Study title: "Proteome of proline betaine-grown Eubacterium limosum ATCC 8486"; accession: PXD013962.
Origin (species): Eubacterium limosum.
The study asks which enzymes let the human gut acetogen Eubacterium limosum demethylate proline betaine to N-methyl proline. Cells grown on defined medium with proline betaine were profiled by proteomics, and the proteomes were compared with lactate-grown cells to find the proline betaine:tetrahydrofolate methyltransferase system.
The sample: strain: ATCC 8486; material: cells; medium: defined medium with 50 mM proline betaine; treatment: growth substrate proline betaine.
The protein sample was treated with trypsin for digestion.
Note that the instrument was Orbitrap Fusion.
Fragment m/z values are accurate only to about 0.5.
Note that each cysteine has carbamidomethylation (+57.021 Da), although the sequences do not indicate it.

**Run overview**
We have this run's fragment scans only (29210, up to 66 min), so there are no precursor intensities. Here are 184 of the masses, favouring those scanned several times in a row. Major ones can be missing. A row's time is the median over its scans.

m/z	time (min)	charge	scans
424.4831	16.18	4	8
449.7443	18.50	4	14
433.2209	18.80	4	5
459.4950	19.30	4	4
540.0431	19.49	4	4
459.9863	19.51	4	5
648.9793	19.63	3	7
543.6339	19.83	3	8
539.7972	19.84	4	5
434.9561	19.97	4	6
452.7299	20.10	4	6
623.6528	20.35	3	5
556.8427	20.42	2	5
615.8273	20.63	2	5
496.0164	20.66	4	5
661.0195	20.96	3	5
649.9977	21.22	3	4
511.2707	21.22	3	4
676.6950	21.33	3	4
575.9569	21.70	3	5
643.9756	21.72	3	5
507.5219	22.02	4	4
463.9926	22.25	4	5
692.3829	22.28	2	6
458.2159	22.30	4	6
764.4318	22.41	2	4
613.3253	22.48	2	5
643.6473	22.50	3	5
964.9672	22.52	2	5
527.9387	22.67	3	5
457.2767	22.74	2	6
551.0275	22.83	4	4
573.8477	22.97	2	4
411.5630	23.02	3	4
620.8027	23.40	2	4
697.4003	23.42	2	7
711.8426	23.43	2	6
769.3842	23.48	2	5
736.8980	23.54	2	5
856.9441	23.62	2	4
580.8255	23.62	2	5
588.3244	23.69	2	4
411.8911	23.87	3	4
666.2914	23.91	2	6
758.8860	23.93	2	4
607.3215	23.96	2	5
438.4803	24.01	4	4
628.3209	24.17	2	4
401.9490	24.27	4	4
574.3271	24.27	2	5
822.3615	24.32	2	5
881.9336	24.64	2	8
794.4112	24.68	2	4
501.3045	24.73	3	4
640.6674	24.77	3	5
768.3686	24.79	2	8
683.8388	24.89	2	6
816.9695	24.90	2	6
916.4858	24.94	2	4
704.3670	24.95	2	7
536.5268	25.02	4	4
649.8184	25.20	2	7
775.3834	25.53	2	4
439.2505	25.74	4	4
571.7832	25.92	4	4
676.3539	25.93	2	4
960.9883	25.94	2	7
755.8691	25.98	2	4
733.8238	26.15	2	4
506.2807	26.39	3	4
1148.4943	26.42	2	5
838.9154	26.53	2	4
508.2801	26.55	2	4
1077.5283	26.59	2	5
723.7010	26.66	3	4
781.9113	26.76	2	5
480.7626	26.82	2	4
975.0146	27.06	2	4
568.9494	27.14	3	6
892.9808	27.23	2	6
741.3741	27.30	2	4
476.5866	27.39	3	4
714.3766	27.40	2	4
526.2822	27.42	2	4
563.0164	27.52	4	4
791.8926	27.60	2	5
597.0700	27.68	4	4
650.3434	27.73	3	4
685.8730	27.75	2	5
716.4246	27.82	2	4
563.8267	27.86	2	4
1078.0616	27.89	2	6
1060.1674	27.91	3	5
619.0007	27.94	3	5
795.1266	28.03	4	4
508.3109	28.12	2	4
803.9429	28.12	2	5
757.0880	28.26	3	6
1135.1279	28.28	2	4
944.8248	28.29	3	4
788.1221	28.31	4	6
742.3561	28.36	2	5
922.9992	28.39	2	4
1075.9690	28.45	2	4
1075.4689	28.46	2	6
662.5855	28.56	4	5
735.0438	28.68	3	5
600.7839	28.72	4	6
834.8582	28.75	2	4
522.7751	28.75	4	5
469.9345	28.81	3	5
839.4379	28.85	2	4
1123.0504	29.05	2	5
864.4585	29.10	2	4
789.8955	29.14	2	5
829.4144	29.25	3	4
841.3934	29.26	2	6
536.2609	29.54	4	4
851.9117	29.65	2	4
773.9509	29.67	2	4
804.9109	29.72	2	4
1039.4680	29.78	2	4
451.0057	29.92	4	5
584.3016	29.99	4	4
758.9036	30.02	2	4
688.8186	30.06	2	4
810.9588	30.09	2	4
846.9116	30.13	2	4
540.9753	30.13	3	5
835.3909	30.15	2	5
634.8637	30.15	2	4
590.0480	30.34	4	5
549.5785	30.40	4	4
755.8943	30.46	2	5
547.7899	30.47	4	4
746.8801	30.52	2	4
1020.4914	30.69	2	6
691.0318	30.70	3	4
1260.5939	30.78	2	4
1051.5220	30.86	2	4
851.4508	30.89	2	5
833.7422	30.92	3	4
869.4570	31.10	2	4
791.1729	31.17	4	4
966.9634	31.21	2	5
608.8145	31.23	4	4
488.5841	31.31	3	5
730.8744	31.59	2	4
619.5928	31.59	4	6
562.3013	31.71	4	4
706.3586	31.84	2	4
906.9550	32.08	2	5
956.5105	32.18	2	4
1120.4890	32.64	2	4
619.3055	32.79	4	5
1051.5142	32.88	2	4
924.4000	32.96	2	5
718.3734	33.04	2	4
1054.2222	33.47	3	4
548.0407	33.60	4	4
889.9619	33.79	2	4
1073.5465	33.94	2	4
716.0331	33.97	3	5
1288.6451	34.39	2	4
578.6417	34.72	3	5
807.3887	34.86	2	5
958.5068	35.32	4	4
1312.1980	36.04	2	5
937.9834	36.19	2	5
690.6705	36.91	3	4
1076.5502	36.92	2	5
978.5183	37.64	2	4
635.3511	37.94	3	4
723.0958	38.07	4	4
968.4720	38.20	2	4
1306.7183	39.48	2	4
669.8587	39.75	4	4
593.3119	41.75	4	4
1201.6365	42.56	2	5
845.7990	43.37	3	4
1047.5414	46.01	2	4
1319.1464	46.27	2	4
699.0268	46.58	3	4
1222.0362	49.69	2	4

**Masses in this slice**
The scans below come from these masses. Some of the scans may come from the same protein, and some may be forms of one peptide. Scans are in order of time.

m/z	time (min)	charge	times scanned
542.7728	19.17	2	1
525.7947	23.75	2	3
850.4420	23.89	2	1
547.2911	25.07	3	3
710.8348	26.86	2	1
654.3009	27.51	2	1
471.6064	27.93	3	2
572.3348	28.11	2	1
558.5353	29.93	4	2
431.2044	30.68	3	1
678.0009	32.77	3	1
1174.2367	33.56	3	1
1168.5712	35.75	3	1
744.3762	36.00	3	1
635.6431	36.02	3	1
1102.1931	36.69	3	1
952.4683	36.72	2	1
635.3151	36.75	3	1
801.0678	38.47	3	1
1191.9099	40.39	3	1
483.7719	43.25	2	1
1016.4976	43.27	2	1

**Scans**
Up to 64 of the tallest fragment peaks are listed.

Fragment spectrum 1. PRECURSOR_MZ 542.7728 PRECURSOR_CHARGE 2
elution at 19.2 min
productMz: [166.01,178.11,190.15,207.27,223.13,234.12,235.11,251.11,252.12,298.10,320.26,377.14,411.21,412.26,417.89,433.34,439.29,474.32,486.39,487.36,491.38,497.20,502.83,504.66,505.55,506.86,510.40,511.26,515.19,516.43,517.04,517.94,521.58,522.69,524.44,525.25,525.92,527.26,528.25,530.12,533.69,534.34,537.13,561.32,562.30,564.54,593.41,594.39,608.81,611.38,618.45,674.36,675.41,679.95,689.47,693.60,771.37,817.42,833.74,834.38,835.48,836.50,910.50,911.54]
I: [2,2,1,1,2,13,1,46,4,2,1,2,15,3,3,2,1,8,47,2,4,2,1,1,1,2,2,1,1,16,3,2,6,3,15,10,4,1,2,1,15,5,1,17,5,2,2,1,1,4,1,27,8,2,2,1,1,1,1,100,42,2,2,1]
Best candidate: IHCISPAMR (prob. 99%)
Source protein: Carbon monoxide dehydrogenase (acsE, A0A0U3EME7)
Peak annotations: b_2-17 = 234.12 | b_2 = 251.11 | b_3 = 411.21 | b_3 M+1 = 412.26 | y_7^2+ = 417.89 | y_4 = 474.32 | y_8^2+ = 486.39 | b_4 = 524.44 | parent-18^2+ = 533.69 | y_5 = 561.32 | y_5 M+1 = 562.30 | b_5-18 = 593.41 | b_5 = 611.38 | y_6 = 674.36 | y_6 M+1 = 675.41 | y_7 = 834.38 | y_7 M+1 = 835.48 | b_8 = 910.50 | b_8 M+1 = 911.54

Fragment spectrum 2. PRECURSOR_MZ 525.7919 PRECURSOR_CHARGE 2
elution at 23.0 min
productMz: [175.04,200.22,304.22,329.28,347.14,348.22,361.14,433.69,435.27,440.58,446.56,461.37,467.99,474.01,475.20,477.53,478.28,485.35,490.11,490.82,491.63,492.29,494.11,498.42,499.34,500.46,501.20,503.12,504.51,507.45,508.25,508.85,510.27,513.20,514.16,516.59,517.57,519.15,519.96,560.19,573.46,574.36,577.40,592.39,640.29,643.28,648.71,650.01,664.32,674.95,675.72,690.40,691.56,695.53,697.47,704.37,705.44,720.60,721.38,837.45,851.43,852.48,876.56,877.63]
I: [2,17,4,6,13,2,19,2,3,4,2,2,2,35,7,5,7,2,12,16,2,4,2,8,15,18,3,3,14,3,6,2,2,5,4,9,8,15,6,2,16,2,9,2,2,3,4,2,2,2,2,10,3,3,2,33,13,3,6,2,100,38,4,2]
Best candidate: AKFMVIGER (prob. 99%)
Source protein: Carbon monoxide dehydrogenase (acsE, A0A0U3EME7)
Peak annotations: y_1 = 175.04 | b_2 = 200.22 | y_2 = 304.22 | b_3-18 = 329.28 | b_3 = 347.14 | y_3 = 361.14 | y_4 = 474.01 | y_4 M+1 = 475.20 | b_4 = 478.28 | parent-18^2+ = 516.59 | y_5 = 573.46 | y_5 M+1 = 574.36 | b_5 = 577.40 | b_6 = 690.40 | b_6 M+1 = 691.56 | y_6 = 704.37 | y_6 M+1 = 705.44 | y_7 = 851.43 | y_7 M+1 = 852.48 | b_8 = 876.56 | b_8 M+1 = 877.63

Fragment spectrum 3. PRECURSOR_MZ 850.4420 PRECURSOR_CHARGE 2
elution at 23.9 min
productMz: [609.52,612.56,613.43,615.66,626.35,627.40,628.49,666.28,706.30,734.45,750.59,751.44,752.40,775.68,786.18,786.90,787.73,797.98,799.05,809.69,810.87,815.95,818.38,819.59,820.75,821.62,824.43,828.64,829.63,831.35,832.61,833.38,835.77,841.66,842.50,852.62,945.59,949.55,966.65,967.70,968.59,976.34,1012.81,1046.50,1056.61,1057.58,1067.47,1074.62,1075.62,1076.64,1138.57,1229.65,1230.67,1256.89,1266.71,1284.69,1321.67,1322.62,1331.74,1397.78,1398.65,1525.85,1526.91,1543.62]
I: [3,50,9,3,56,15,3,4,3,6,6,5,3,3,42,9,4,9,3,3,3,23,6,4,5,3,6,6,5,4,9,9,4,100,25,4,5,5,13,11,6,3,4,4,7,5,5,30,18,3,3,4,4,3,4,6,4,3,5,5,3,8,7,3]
Best candidate: EAFETRNPEPILQR (prob. 99%)
Source protein: Carbon monoxide dehydrogenase (acsE, A0A0U3EME7)
Peak annotations: y_5-17 = 609.52 | y_10^2+ = 612.56 | y_5 = 626.35 | y_5 M+1 = 627.40 | b_6 = 734.45 | y_12^2+ = 750.59 | y_13^2+ = 786.18 | b_7-17 = 831.35 | parent-18^2+ = 841.66 | y_7 = 852.62 | b_8 = 945.59 | y_8-17 = 949.55 | y_8 = 966.65 | b_9-18 = 1056.61 | b_9 = 1074.62 | b_9 M+1 = 1075.62 | b_11-18 = 1266.71 | b_11 = 1284.69 | b_12 = 1397.78 | b_12 M+1 = 1398.65 | b_13 = 1525.85 | b_13 M+1 = 1526.91

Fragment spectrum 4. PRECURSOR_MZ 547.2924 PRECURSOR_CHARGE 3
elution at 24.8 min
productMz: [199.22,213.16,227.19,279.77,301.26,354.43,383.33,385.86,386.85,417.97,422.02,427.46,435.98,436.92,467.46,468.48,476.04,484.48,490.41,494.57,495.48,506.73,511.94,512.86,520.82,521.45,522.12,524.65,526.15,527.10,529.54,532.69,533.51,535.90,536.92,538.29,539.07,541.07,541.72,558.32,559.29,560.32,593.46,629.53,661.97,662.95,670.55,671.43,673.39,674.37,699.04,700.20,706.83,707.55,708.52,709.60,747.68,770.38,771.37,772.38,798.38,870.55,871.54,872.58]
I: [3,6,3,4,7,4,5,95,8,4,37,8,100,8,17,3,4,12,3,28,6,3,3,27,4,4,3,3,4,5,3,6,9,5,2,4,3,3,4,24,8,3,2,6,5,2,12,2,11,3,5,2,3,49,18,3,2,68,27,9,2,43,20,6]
Best candidate: IIRPLNYPDPCPGK (prob. 99%)
Source protein: TIGR00282 family metallophosphoesterase (PTZ04_20575, A0ABT5UUM0)
Peak annotations: a_2 = 199.22 | b_2 = 227.19 | y_3 = 301.26 | b_3 = 383.33 | y_7^2+ = 385.86 | b_7^2+ = 435.98 | y_8^2+ = 467.46 | b_8^2+ = 484.48 | y_5 = 558.32 | y_5 M+1 = 559.29 | b_5 = 593.46 | y_11^2+ = 629.53 | b_11^2+ = 670.55 | y_6 = 673.39 | y_6 M+1 = 674.37 | b_6 or y_12^2+ = 707.55 | y_7 = 770.38 | y_7 M+1 = 771.37 | b_7 = 870.55 | b_7 M+1 = 871.54

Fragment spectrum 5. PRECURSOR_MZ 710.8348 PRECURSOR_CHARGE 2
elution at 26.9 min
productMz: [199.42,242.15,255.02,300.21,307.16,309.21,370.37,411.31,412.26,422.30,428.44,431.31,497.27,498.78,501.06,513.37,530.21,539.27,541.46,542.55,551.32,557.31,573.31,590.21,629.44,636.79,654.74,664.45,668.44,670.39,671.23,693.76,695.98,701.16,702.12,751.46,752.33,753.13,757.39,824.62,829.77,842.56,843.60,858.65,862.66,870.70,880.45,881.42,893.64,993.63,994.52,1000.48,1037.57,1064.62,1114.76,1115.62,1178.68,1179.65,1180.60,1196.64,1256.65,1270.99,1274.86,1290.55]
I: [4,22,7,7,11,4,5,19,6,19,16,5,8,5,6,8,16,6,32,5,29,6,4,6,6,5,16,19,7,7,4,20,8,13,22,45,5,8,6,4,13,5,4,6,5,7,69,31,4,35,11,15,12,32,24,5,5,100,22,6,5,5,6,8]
Best candidate: IQDAIESLEDCK (prob. 99%)
Source protein: phosphoenolpyruvate--glycerone phosphotransferase (dhaM, A0AAC9QRG1)
Peak annotations: b_2 = 242.15 | y_2 = 307.16 | b_4-17 = 411.31 | b_4-17 M+1 = 412.26 | y_3 = 422.30 | b_4 = 428.44 | y_8^2+ = 497.27 | a_5 = 513.37 | b_5 = 541.46 | b_5 M+1 = 542.55 | y_4 = 551.32 | y_11^2+ = 654.74 | y_5 = 664.45 | b_6 = 670.39 | parent-18^2+ = 702.12 | y_6 = 751.46 | y_6 M+1 = 752.33 | b_7 = 757.39 | a_8 = 842.56 | b_8 = 870.70 | y_7 = 880.45 | y_7 M+1 = 881.42 | y_8 = 993.63 | y_8 M+1 = 994.52 | y_9 = 1064.62 | b_10 = 1114.76 | b_10 M+1 = 1115.62 | y_10 = 1179.65 | y_10 M+1 = 1180.60 | b_11-18 = 1256.65

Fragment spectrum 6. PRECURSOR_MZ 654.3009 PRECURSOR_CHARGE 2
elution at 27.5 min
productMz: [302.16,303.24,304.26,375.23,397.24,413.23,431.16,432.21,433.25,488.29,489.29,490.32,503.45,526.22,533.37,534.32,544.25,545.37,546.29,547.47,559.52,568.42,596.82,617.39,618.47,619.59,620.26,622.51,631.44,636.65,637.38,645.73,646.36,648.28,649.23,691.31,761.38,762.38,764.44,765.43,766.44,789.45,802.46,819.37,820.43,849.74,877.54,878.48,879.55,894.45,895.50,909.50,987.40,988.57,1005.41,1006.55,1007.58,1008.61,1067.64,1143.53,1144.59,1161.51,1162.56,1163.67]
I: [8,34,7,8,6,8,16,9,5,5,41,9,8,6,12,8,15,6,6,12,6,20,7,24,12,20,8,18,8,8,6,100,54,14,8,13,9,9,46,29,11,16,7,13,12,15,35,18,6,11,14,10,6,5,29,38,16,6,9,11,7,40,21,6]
Best candidate: DGEELM[Oxidation]QWGVK (prob. 99%)
Source protein: Carbon monoxide dehydrogenase (acsE, A0A0U3EME7)
Peak annotations: b_3 = 302.16 | y_3 = 303.24 | b_4-18 = 413.23 | b_4 = 431.16 | y_4 = 489.29 | y_4 M+1 = 490.32 | b_5-18 = 526.22 | b_5 = 544.25 | b_5 M+1 = 545.37 | y_9^2+ = 568.42 | y_10^2+ = 596.82 | y_5 = 617.39 | y_5 M+1 = 618.47 | parent-18^2+ = 645.73 | b_6 = 691.31 | y_6 = 764.44 | y_6 M+1 = 765.43 | b_7-17 = 802.46 | b_7 = 819.37 | y_7 = 877.54 | y_7 M+1 = 878.48 | b_8-18 = 987.40 | b_8 = 1005.41 | y_8 = 1006.55 | y_8 M+1 = 1007.58 | b_10-18 = 1143.53 | b_10 = 1161.51 | b_10 M+1 = 1162.56

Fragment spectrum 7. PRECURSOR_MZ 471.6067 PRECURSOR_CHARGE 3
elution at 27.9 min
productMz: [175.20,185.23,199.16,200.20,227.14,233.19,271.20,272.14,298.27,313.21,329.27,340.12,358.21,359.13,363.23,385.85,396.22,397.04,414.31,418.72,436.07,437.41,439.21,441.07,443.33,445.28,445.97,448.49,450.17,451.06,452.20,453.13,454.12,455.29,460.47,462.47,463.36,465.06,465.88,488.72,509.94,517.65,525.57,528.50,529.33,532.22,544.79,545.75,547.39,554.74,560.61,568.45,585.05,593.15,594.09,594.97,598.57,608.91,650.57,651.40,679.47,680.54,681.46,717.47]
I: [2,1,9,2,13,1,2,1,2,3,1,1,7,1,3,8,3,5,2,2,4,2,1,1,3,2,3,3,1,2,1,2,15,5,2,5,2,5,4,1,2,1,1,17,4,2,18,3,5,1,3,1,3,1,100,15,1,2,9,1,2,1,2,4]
Best candidate: ILMIGDVVSRPGR (prob. 99%)
Source protein: TIGR00282 family metallophosphoesterase (PTZ04_20575, A0ABT5UUM0)
Peak annotations: y_1 = 175.20 | a_2 = 199.16 | b_2 = 227.14 | b_3 = 358.21 | b_3 M+1 = 359.13 | y_7^2+ = 385.85 | y_10^2+ or b_5 = 528.50 | y_11^2+ = 594.09 | y_12^2+ = 650.57

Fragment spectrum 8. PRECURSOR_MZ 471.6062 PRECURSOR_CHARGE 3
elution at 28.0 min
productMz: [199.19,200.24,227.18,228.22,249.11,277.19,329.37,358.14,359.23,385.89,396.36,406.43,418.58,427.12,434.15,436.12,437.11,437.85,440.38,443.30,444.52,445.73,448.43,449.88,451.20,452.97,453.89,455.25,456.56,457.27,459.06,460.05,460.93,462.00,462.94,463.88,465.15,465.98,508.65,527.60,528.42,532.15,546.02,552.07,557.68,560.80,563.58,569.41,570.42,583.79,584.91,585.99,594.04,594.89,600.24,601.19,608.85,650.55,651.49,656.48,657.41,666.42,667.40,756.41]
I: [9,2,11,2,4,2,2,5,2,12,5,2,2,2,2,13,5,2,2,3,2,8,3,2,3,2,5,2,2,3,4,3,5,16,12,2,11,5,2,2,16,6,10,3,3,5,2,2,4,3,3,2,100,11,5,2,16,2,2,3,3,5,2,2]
The same precursor as scan 7 and at about the same time. Recurring here: scan 7's b_2, b_3, y_7^2+ and y_11^2+.
Best candidate: ILMIGDVVSRPGR (prob. 98%)
Source protein: TIGR00282 family metallophosphoesterase (PTZ04_20575, A0ABT5UUM0)
Peak annotations: a_2 = 199.19 | b_2 = 227.18 | b_3 = 358.14 | y_7^2+ = 385.89 | b_9^2+ = 465.15 | b_5 or y_10^2+ = 528.42 | y_11^2+ = 594.04

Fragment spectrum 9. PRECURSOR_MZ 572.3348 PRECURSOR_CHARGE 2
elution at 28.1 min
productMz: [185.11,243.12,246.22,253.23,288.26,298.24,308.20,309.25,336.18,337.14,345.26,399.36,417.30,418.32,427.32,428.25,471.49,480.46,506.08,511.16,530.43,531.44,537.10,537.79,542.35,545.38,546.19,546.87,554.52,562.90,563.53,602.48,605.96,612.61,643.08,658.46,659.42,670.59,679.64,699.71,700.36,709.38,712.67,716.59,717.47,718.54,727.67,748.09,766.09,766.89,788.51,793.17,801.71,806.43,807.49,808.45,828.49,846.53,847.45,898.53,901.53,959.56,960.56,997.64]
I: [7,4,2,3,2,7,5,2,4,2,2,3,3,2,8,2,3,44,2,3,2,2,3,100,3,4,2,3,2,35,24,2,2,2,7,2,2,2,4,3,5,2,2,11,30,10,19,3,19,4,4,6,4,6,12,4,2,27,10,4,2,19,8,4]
Best candidate: unassigned

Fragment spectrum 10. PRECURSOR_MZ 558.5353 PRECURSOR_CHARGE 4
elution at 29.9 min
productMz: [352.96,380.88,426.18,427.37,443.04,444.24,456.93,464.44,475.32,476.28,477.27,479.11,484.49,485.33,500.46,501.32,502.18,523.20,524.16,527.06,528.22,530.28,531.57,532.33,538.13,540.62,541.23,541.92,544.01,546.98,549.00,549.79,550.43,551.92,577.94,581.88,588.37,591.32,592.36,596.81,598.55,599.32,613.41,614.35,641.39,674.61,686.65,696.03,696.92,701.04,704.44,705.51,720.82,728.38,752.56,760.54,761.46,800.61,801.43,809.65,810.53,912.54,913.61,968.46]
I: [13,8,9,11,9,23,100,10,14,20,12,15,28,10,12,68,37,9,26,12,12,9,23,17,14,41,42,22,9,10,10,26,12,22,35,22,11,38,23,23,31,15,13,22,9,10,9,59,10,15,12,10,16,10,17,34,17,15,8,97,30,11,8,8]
Best candidate: AKEQLDAGADYLDLNIGPAEK (prob. 99%)
Source protein: Carbon monoxide dehydrogenase (acsE, A0A0U3EME7)
Peak annotations: y_4 = 444.24 | b_10^2+ = 500.46 | y_5 = 501.32 | b_11^2+ = 581.88 | y_6 = 614.35 | y_12^2+ = 674.61 | b_13^2+ = 696.03 | y_7 = 728.38 | b_14^2+ = 752.56 | b_15^2+ = 809.65

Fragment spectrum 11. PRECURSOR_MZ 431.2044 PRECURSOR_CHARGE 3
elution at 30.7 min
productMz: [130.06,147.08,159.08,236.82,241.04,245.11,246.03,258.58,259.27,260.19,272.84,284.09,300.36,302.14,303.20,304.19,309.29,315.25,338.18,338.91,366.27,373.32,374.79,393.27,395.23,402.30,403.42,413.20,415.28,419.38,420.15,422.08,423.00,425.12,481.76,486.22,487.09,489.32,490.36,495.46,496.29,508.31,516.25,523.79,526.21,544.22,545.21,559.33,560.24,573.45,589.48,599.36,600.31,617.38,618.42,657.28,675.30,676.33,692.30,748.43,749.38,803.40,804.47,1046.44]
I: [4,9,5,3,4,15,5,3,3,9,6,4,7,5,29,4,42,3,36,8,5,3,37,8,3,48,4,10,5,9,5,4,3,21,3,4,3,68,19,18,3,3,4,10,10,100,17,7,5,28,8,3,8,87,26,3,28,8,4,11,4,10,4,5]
Relative to scan 6, this peptide measures about 16.00 Da lighter. Shared peaks include scan 6's b_3, b_5, y_3, y_4 and y_5. Shifted by that mass: scan 6's b_6 to 675.30, b_7 to 803.40, y_6 to 748.43.
Best candidate: DGEELMQWGVK (prob. 99%)
Source protein: Carbon monoxide dehydrogenase (acsE, A0A0U3EME7)
Peak annotations: y_1 = 147.08 | imm(W) = 159.08 | y_4^2+ = 245.11 | b_5^2+ = 272.84 | b_3-18 = 284.09 | b_3 = 302.14 | y_3 = 303.20 | y_5^2+ = 309.29 | b_6^2+ = 338.18 | y_6^2+ = 374.79 | b_7-18^2+ = 393.27 | b_7^2+ = 402.30 | b_4-18 = 413.20 | b_8-18^2+ = 486.22 | y_4 = 489.32 | y_4 M+1 = 490.36 | b_8^2+ = 495.46 | b_9^2+ = 523.79 | b_5-18 = 526.21 | b_5 = 544.22 | b_5 M+1 = 545.21 | b_10^2+ = 573.45 | y_5-17 = 600.31 | y_5 = 617.38 | y_5 M+1 = 618.42 | b_6-18 = 657.28 | b_6 = 675.30 | b_6 M+1 = 676.33 | y_6 = 748.43 | y_6 M+1 = 749.38 | b_7 = 803.40 | b_7 M+1 = 804.47 | b_9 = 1046.44

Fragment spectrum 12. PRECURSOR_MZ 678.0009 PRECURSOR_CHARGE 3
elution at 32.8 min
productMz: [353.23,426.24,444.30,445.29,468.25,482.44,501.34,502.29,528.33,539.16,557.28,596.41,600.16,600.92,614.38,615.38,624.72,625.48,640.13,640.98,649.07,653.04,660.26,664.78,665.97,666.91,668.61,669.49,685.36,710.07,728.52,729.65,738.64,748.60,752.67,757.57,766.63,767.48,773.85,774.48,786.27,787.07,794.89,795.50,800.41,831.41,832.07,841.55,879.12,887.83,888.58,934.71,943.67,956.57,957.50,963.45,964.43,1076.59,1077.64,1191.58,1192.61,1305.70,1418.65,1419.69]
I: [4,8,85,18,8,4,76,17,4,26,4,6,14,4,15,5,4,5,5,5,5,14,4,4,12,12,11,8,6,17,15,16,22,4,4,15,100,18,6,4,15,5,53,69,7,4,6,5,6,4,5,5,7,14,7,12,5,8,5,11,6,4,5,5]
Relative to scan 10, this peptide measures about 199.13 Da lighter. Shared peaks include that scan's y_4, y_5 and y_7. Moved by the same mass, divided by the ion's charge: scan 10's b_11^2+ to 482.44 (b_9^2+ here), b_14^2+ to 653.04 (b_12^2+ here).
Best candidate: EQLDAGADYLDLNIGPAEK (prob. 99%)
Source protein: Carbon monoxide dehydrogenase (acsE, A0A0U3EME7)
Peak annotations: b_3-18 = 353.23 | y_4-18 = 426.24 | y_4 = 444.30 | y_4 M+1 = 445.29 | b_4-18 = 468.25 | b_9^2+ = 482.44 | y_5 = 501.34 | y_5 M+1 = 502.29 | b_10^2+ or b_5-18 = 539.16 | b_5 = 557.28 | y_6 or b_6 = 614.38 | b_12^2+ = 653.04 | b_7 = 685.36 | y_13^2+ or b_13^2+ = 710.07 | y_7 = 728.52 | y_14-18^2+ = 729.65 | y_14^2+ = 738.64 | b_14-18^2+ = 757.57 | b_14^2+ = 766.63 | b_15^2+ = 794.89 | b_8 = 800.41 | y_16^2+ = 831.41 | y_8 = 841.55 | y_9 = 956.57 | y_9 M+1 = 957.50 | b_9 = 963.45 | b_9 M+1 = 964.43 | b_10 = 1076.59 | b_10 M+1 = 1077.64 | b_11 = 1191.58 | b_11 M+1 = 1192.61 | b_13 = 1418.65 | b_13 M+1 = 1419.69

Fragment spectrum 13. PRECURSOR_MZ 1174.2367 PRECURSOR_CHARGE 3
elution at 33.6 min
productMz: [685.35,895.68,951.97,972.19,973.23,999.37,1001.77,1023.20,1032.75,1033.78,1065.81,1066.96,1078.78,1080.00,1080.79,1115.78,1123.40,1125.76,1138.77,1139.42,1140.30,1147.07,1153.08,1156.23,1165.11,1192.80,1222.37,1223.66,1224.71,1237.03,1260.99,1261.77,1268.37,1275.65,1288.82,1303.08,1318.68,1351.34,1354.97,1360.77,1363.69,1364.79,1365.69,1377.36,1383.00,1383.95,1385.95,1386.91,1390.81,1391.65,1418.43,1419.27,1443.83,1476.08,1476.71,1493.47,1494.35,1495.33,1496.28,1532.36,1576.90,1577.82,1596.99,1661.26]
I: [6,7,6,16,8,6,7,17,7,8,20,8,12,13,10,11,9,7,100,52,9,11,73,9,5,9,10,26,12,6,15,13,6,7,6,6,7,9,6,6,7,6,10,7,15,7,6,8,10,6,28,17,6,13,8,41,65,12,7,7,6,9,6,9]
Best candidate: AKEQLDAGADYLDLNIGPAEKDGEELM[Oxidation]QWGVK via the M+1 peak (prob. 70%); else AKEQLDAGADYLDLN[Deamidated]IGPAEKDGEELM[Oxidation]QWGVK (prob. 15%)
Source protein: Carbon monoxide dehydrogenase (acsE, A0A0U3EME7)
Peak annotations, taking the likeliest candidate: b_6 = 685.35 | y_16^2+ = 895.68 | y_17^2+ = 951.97 | b_10 = 999.37 | y_19^2+ = 1065.81 | y_20^2+ = 1123.40 | y_10 or b_23^2+ = 1192.80 | y_22^2+ = 1260.99 | b_12 = 1275.65 | y_23^2+ = 1318.68 | y_25^2+ = 1383.00 | b_13 = 1390.81 | b_13 M+1 = 1391.65 | y_26^2+ = 1418.43 | y_27^2+ = 1476.08 | y_28^2+ = 1532.36 | y_30^2+ = 1661.26

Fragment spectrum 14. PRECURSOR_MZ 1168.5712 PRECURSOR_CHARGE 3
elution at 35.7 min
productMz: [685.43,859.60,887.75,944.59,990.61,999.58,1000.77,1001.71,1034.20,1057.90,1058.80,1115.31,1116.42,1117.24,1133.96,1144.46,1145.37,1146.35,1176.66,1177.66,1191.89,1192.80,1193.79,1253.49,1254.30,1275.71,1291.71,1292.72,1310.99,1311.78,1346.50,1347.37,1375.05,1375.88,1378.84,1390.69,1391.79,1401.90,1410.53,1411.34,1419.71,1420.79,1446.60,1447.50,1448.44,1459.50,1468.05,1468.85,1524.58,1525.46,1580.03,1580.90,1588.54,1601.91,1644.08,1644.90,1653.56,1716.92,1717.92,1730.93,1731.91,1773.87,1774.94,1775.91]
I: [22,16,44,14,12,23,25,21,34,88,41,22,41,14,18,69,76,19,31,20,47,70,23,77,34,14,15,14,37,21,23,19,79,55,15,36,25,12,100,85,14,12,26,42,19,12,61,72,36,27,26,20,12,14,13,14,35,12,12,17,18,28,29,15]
Best candidate: AKEQLDAGADYLDLNIGPAEKDGEELMQWGVK (prob. 99%)
Source protein: Carbon monoxide dehydrogenase (acsE, A0A0U3EME7)
Peak annotations: b_6 = 685.43 | y_16^2+ = 887.75 | y_8 = 990.61 | b_10 = 999.58 | b_20-18^2+ = 1034.20 | y_19^2+ = 1057.90 | y_20^2+ = 1115.31 | y_10 = 1176.66 | y_10 M+1 = 1177.66 | y_22^2+ = 1253.49 | b_12 = 1275.71 | y_11 = 1291.71 | y_11 M+1 = 1292.72 | y_23^2+ = 1310.99 | y_24^2+ = 1346.50 | y_25^2+ = 1375.05 | b_26^2+ = 1378.84 | b_13 = 1390.69 | b_13 M+1 = 1391.79 | y_26^2+ = 1410.53 | y_12 = 1419.71 | y_12 M+1 = 1420.79 | y_27^2+ = 1468.05 | y_28^2+ = 1524.58 | y_29^2+ = 1588.54 | y_15 or y_31^2+ = 1716.92 | b_16 = 1730.93 | b_16 M+1 = 1731.91 | y_16 = 1773.87 | y_16 M+1 = 1774.94

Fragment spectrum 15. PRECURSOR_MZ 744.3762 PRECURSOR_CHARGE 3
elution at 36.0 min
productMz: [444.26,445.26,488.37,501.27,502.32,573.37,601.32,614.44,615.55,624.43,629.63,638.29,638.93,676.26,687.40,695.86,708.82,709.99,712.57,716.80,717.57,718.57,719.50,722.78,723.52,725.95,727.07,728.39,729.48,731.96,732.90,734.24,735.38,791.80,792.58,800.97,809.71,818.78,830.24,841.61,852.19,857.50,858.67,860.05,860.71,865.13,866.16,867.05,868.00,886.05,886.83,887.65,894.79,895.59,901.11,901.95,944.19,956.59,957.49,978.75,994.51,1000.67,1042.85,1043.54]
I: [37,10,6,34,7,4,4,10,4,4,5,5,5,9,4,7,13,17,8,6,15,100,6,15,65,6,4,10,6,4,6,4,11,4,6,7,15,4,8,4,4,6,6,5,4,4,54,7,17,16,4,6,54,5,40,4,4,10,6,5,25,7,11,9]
Same neutral mass as scan 10, at another charge, but 6 min later. Shared peaks include scan 10's b_13^2+, b_15^2+, y_4, y_5, y_6 and y_7.
Best candidate: AKEQLDAGADYLDLNIGPAEK (prob. 99%)
Source protein: Carbon monoxide dehydrogenase (acsE, A0A0U3EME7)
Peak annotations: y_4 = 444.26 | y_4 M+1 = 445.26 | y_5 = 501.27 | y_5 M+1 = 502.32 | y_6 = 614.44 | y_6 M+1 = 615.55 | b_12^2+ = 638.29 | b_13^2+ = 695.86 | y_13^2+ = 709.99 | y_7 = 728.39 | y_7 M+1 = 729.48 | b_15^2+ = 809.71 | y_8 = 841.61 | b_16^2+ = 866.16 | b_17^2+ = 894.79 | y_9 = 956.59 | y_9 M+1 = 957.49 | b_20^2+ = 1042.85

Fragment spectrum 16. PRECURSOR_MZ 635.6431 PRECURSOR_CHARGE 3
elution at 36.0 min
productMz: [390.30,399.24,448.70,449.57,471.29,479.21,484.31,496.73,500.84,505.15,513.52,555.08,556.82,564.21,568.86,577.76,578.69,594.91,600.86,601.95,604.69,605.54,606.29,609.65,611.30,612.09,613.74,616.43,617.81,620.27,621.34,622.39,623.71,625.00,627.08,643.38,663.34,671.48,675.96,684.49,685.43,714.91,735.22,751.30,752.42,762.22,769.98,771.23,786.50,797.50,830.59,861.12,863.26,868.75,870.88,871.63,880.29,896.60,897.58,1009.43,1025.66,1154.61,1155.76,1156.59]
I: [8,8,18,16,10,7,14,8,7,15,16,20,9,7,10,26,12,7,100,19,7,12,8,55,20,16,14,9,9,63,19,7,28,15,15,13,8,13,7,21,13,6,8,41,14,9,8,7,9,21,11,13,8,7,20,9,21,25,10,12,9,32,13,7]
Best candidate: LAEGLAEIVEEMN[Deamidated]DGSVK (prob. 98%)
Source protein: phosphoenolpyruvate--glycerone phosphotransferase (dhaM, A0AAC9QRG1)
Peak annotations: y_4 = 390.30 | b_9^2+ = 448.70 | b_5 = 484.31 | y_5 or y_9^2+ = 505.15 | b_10^2+ = 513.52 | y_10^2+ or b_6 = 555.08 | b_11^2+ = 577.76 | y_11^2+ = 611.30 | y_6 = 620.27 | y_6 M+1 = 621.34 | b_12^2+ = 643.38 | y_12^2+ = 675.96 | b_7 = 684.49 | y_7 = 751.30 | y_7 M+1 = 752.42 | b_8 = 797.50 | b_16^2+ = 830.59 | y_16^2+ = 861.12 | y_8-17 = 863.26 | y_8 = 880.29 | b_9 or y_17^2+ = 896.60 | y_9 = 1009.43 | b_10 = 1025.66 | b_11 = 1154.61 | b_11 M+1 = 1155.76

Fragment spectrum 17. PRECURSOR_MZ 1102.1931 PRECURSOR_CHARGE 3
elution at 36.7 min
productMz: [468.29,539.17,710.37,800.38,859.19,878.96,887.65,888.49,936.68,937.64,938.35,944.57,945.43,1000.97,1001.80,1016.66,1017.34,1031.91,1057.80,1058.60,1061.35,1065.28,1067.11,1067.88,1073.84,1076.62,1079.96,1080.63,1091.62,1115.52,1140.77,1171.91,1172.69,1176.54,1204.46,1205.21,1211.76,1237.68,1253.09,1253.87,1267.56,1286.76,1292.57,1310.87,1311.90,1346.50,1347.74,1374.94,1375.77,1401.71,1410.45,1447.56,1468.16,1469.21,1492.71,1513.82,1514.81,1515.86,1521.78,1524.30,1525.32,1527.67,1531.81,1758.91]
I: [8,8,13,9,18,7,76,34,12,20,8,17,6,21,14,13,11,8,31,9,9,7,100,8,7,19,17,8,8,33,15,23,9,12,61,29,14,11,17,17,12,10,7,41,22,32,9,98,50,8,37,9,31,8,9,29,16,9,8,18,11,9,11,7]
Relative to scan 14, the neutral mass is about 199.13 Da lighter. Shared peaks include scan 14's y_20^2+, y_22^2+, y_23^2+, y_24^2+, y_25^2+, y_26^2+, y_27^2+ and y_28^2+. Moved by the same mass: that scan's b_10 to 800.38 (b_8 here), b_12 to 1076.62 (b_10 here), b_16 to 1531.81 (b_14 here).
Best candidate: EQLDAGADYLDLNIGPAEKDGEELMQWGVK (prob. 99%)
Source protein: Carbon monoxide dehydrogenase (acsE, A0A0U3EME7)
Peak annotations: b_4-18 = 468.29 | b_5-18 = 539.17 | b_8 = 800.38 | y_15^2+ = 859.19 | y_16^2+ = 887.65 | y_18^2+ = 1000.97 | y_28^3+ = 1016.66 | y_19^2+ = 1057.80 | b_20^2+ = 1065.28 | b_10 = 1076.62 | y_20^2+ = 1115.52 | y_21^2+ = 1171.91 | y_10 = 1176.54 | y_22^2+ = 1253.09 | y_23^2+ = 1310.87 | y_24^2+ = 1346.50 | y_25^2+ = 1374.94 | y_26^2+ = 1410.45 | y_27^2+ = 1468.16 | b_27-18^2+ = 1492.71 | b_14-18 = 1513.82 | b_14-18 M+1 = 1514.81 | y_28^2+ = 1524.30 | b_14 = 1531.81

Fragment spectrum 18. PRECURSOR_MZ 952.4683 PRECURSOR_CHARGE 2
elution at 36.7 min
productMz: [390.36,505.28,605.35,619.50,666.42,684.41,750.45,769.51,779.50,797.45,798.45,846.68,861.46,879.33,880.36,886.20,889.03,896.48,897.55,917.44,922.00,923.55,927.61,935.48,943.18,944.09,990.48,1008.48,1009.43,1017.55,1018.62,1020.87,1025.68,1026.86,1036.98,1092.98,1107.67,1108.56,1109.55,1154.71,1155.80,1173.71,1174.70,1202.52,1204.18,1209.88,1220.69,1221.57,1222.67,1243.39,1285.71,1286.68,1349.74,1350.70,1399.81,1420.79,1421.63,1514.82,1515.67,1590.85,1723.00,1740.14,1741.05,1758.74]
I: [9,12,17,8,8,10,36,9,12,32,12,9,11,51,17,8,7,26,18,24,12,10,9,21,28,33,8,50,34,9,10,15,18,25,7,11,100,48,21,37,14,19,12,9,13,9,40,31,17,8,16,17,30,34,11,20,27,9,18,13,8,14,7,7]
Relative to scan 16, the neutral mass is about 0.99 Da lighter. The peaks in common include that scan's b_7, b_8, b_10, b_11 and y_4.
Best candidate: LAEGLAEIVEEMNDGSVK (prob. 99%)
Source protein: phosphoenolpyruvate--glycerone phosphotransferase (dhaM, A0AAC9QRG1)
Peak annotations: y_4 = 390.36 | y_5 = 505.28 | y_6 = 619.50 | b_7-18 = 666.42 | b_7 = 684.41 | y_7 = 750.45 | a_8 = 769.51 | b_8-18 = 779.50 | b_8 = 797.45 | b_8 M+1 = 798.45 | y_8-18 = 861.46 | y_8 = 879.33 | y_8 M+1 = 880.36 | y_9-18 = 990.48 | y_9 = 1008.48 | y_9 M+1 = 1009.43 | b_10 = 1025.68 | y_10 = 1107.67 | y_10 M+1 = 1108.56 | b_11 = 1154.71 | b_11 M+1 = 1155.80 | y_11 = 1220.69 | y_11 M+1 = 1221.57 | b_12 = 1285.71 | y_12 = 1349.74 | b_13 = 1399.81 | y_13 = 1420.79 | b_14 = 1514.82 | y_15 = 1590.85

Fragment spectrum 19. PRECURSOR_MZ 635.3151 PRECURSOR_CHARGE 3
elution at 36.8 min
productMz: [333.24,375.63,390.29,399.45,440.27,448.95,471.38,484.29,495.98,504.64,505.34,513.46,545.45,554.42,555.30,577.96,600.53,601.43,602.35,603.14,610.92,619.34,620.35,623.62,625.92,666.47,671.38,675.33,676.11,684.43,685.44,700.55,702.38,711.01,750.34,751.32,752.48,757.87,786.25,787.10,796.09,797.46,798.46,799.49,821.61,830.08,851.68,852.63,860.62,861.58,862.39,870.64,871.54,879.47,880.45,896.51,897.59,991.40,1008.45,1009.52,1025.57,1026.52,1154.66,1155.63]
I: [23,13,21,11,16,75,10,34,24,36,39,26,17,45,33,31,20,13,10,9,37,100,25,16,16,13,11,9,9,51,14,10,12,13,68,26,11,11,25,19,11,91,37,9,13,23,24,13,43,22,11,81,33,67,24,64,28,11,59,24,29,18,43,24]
The same neutral mass as scan 18, in a different charge state and at about the same time. Recurring here: scan 18's b_8, b_10, b_11, y_4, y_5, y_6, y_7 and y_9.
Best candidate: LAEGLAEIVEEMNDGSVK (prob. 99%)
Source protein: phosphoenolpyruvate--glycerone phosphotransferase (dhaM, A0AAC9QRG1)
Peak annotations: y_3 = 333.24 | y_4 = 390.29 | b_9^2+ = 448.95 | b_5 = 484.29 | y_9^2+ = 504.64 | y_5 = 505.34 | b_10^2+ = 513.46 | y_10-18^2+ = 545.45 | y_10^2+ = 554.42 | b_11^2+ = 577.96 | y_11^2+ = 610.92 | y_6 = 619.34 | y_6 M+1 = 620.35 | y_12^2+ = 675.33 | b_7 = 684.43 | b_7 M+1 = 685.44 | b_13^2+ = 700.55 | y_13^2+ = 711.01 | y_7 = 750.34 | y_7 M+1 = 751.32 | b_14^2+ = 757.87 | y_15^2+ = 796.09 | b_8 = 797.46 | b_8 M+1 = 798.46 | b_16^2+ = 830.08 | y_16^2+ = 860.62 | b_17-18^2+ = 870.64 | y_8 or b_17^2+ = 879.47 | b_9 = 896.51 | b_9 M+1 = 897.59 | y_9-17 = 991.40 | y_9 = 1008.45 | y_9 M+1 = 1009.52 | b_10 = 1025.57 | b_10 M+1 = 1026.52 | b_11 = 1154.66 | b_11 M+1 = 1155.63

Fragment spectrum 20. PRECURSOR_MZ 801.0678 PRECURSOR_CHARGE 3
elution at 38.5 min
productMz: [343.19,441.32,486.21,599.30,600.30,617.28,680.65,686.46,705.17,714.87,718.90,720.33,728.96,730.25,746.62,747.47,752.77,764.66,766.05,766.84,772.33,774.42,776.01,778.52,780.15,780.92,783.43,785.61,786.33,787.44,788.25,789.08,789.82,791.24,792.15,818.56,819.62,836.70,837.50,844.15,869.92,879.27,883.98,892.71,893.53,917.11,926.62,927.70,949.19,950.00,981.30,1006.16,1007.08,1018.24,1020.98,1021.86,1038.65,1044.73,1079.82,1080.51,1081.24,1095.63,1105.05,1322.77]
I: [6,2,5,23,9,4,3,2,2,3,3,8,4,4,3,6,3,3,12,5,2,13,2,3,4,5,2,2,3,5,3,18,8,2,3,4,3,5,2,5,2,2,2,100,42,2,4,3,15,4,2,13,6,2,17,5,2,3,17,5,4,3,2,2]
Best candidate: ELFNLPIDVMTMGNHVWQQK via the M+1 peak (prob. 90%)
Source protein: TIGR00282 family metallophosphoesterase (PTZ04_20575, A0ABT5UUM0)
Peak annotations: b_4-18 = 486.21 | b_5-18 = 599.30 | b_5-18 M+1 = 600.30 | b_5 = 617.28 | y_18^3+ = 720.33 | y_13^2+ = 787.44 | y_14^2+ = 844.15 | y_15^2+ = 892.71 | y_16^2+ = 949.19 | y_17^2+ = 1006.16 | y_18^2+ = 1079.82

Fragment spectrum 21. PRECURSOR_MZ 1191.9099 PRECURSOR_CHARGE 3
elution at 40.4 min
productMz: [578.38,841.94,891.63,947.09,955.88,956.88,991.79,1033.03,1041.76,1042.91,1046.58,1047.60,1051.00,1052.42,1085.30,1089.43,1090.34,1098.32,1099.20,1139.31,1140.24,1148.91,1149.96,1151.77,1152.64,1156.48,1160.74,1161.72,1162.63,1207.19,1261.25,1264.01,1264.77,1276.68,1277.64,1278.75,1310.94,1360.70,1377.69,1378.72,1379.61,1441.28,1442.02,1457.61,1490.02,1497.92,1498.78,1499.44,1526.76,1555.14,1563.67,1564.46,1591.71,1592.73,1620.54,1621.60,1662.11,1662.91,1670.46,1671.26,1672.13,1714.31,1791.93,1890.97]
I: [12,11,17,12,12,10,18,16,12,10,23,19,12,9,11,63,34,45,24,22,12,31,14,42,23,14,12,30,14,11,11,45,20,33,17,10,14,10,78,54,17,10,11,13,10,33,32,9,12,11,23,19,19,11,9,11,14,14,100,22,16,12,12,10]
Best candidate: VHMVDCPIVEGAFAGVVQ[Deamidated]ATITDDPEEIMNVSK via the M+1 peak (prob. 60%); else VHMVDCPIVEGAFAGVVQATITDDPEEIMNVSK via the M+2 peak (prob. 30%)
Source protein: phosphoenolpyruvate--glycerone phosphotransferase (dhaM, A0AAC9QRG1)
Peak annotations, taking the likeliest candidate: y_5 = 578.38 | b_16^2+ = 841.94 | b_17^2+ = 891.63 | b_18-18^2+ = 947.09 | b_18^2+ = 955.88 | b_19^2+ = 991.79 | b_20-18^2+ = 1033.03 | y_9 = 1046.58 | y_9 M+1 = 1047.60 | b_21^2+ = 1098.32 | b_22^2+ = 1148.91 | y_10 = 1161.72 | b_24^2+ = 1264.01 | y_11 = 1276.68 | y_11 M+1 = 1277.64 | y_12-17 = 1360.70 | y_12 = 1377.69 | y_12 M+1 = 1378.72 | b_27^2+ = 1442.02 | b_28^2+ = 1497.92 | b_14 = 1526.76 | b_29^2+ = 1563.67 | y_14 = 1591.71 | y_14 M+1 = 1592.73 | b_31^2+ = 1670.46 | y_16 = 1791.93 | y_17 = 1890.97

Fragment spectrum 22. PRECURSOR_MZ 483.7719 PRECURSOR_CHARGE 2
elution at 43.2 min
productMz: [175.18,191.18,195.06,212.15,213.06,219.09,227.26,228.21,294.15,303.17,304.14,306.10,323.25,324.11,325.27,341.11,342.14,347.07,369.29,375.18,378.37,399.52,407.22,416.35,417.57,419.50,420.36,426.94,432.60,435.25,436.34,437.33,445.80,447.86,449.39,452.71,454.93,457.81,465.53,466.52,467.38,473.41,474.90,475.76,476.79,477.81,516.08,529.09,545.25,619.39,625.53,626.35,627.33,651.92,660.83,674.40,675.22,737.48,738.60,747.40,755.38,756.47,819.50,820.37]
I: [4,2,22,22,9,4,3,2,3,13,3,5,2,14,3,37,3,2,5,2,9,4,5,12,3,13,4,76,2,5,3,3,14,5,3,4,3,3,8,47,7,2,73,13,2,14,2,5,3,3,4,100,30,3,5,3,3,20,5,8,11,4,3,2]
Compared with scan 3, the neutral mass is about 733.34 Da lighter. Shared peaks include that scan's y_5. Shifted by that mass: scan 3's b_8 to 212.15 (b_2 here), b_9 to 341.11 (b_3 here).
Best candidate: NPEPILQR (prob. 99%)
Source protein: Carbon monoxide dehydrogenase (acsE, A0A0U3EME7)
Peak annotations: y_1 = 175.18 | b_2-17 = 195.06 | b_2 = 212.15 | y_2 = 303.17 | b_3-17 = 324.11 | b_3 = 341.11 | y_6^2+ = 378.37 | y_3 = 416.35 | y_7^2+ = 426.94 | parent-18^2+ = 474.90 | y_5 = 626.35 | y_5 M+1 = 627.33 | y_6-18 = 737.48 | y_6-18 M+1 = 738.60 | y_6 = 755.38 | y_6 M+1 = 756.47

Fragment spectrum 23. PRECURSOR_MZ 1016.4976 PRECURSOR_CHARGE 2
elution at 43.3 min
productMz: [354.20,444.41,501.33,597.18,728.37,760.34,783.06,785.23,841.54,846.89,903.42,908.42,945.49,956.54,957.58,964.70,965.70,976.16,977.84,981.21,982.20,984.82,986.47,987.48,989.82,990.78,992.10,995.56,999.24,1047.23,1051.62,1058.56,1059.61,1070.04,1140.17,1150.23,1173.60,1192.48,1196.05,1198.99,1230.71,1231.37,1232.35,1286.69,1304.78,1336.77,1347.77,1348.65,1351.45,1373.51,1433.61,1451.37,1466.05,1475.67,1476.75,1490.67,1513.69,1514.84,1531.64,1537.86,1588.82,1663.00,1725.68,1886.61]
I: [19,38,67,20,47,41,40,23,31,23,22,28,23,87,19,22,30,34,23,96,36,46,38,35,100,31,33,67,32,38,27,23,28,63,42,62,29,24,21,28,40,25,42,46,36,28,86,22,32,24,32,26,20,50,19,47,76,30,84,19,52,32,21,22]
Same neutral mass as scan 12, in a different charge state, but 10 min later. Recurring here: that scan's y_4, y_5, y_7, y_8 and y_9.
Best candidate: EQLDAGADYLDLNIGPAEK (prob. 99%)
Source protein: Carbon monoxide dehydrogenase (acsE, A0A0U3EME7)
Peak annotations: b_3-17 = 354.20 | y_4 = 444.41 | y_5 = 501.33 | b_6-17 = 597.18 | y_7 = 728.37 | y_8 = 841.54 | b_9-18 = 945.49 | y_9 = 956.54 | y_9 M+1 = 957.58 | y_10-18 = 1051.62 | b_10-18 = 1058.56 | b_10-17 = 1059.61 | b_11-18 = 1173.60 | b_12-18 = 1286.69 | b_12 = 1304.78 | y_12 = 1347.77 | y_12 M+1 = 1348.65 | y_14 = 1475.67 | y_14 M+1 = 1476.75 | b_14-18 = 1513.69 | b_14 = 1531.64 | b_15 = 1588.82

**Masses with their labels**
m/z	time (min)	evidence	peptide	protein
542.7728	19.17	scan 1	IHCISPAMR	acsE
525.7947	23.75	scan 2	AKFMVIGER	acsE
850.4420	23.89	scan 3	EAFETRNPEPILQR	acsE
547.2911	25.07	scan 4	IIRPLNYPDPCPGK	TIGR00282 family metallophosphoesterase (A0ABT5UUM0)
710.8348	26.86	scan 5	IQDAIESLEDCK	dhaM
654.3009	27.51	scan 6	DGEELM[Oxidation]QWGVK	acsE
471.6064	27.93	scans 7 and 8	ILMIGDVVSRPGR	TIGR00282 family metallophosphoesterase (A0ABT5UUM0)
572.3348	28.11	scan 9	no label	-
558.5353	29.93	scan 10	AKEQLDAGADYLDLNIGPAEK	acsE
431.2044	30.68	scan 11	DGEELMQWGVK	acsE
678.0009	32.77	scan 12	EQLDAGADYLDLNIGPAEK	acsE
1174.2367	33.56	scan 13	AKEQLDAGADYLDLNIGPAEKDGEELM[Oxidation]QWGVK via the M+1 peak (uncertain)	acsE
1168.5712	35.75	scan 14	AKEQLDAGADYLDLNIGPAEKDGEELMQWGVK	acsE
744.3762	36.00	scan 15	AKEQLDAGADYLDLNIGPAEK	acsE
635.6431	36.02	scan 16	LAEGLAEIVEEMN[Deamidated]DGSVK	dhaM
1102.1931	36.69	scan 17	EQLDAGADYLDLNIGPAEKDGEELMQWGVK	acsE
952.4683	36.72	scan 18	LAEGLAEIVEEMNDGSVK	dhaM
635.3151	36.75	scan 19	LAEGLAEIVEEMNDGSVK	dhaM
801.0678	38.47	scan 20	ELFNLPIDVMTMGNHVWQQK via the M+1 peak	TIGR00282 family metallophosphoesterase (A0ABT5UUM0)
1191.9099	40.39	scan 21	VHMVDCPIVEGAFAGVVQ[Deamidated]ATITDDPEEIMNVSK via the M+1 peak (uncertain)	dhaM
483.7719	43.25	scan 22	NPEPILQR	acsE
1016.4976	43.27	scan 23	EQLDAGADYLDLNIGPAEK	acsE

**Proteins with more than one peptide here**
- Scans 1, 2, 3, 6, 10, 11, 12, 13, 14, 15, 17, 22 and 23: 9 peptides of Carbon monoxide dehydrogenase (acsE, A0A0U3EME7). These scans cover residues 2-65 of its 261 residues.
- Scans 4, 7, 8 and 20: 3 peptides of TIGR00282 family metallophosphoesterase (PTZ04_20575, A0ABT5UUM0). These scans cover residues 3-15, 54-73 and 85-98 of its 261 residues.
- Scans 5, 16, 18, 19 and 21: 3 peptides of phosphoenolpyruvate--glycerone phosphotransferase (dhaM, A0AAC9QRG1). These scans cover residues 15-32, 51-62 and 92-124 of its 132 residues.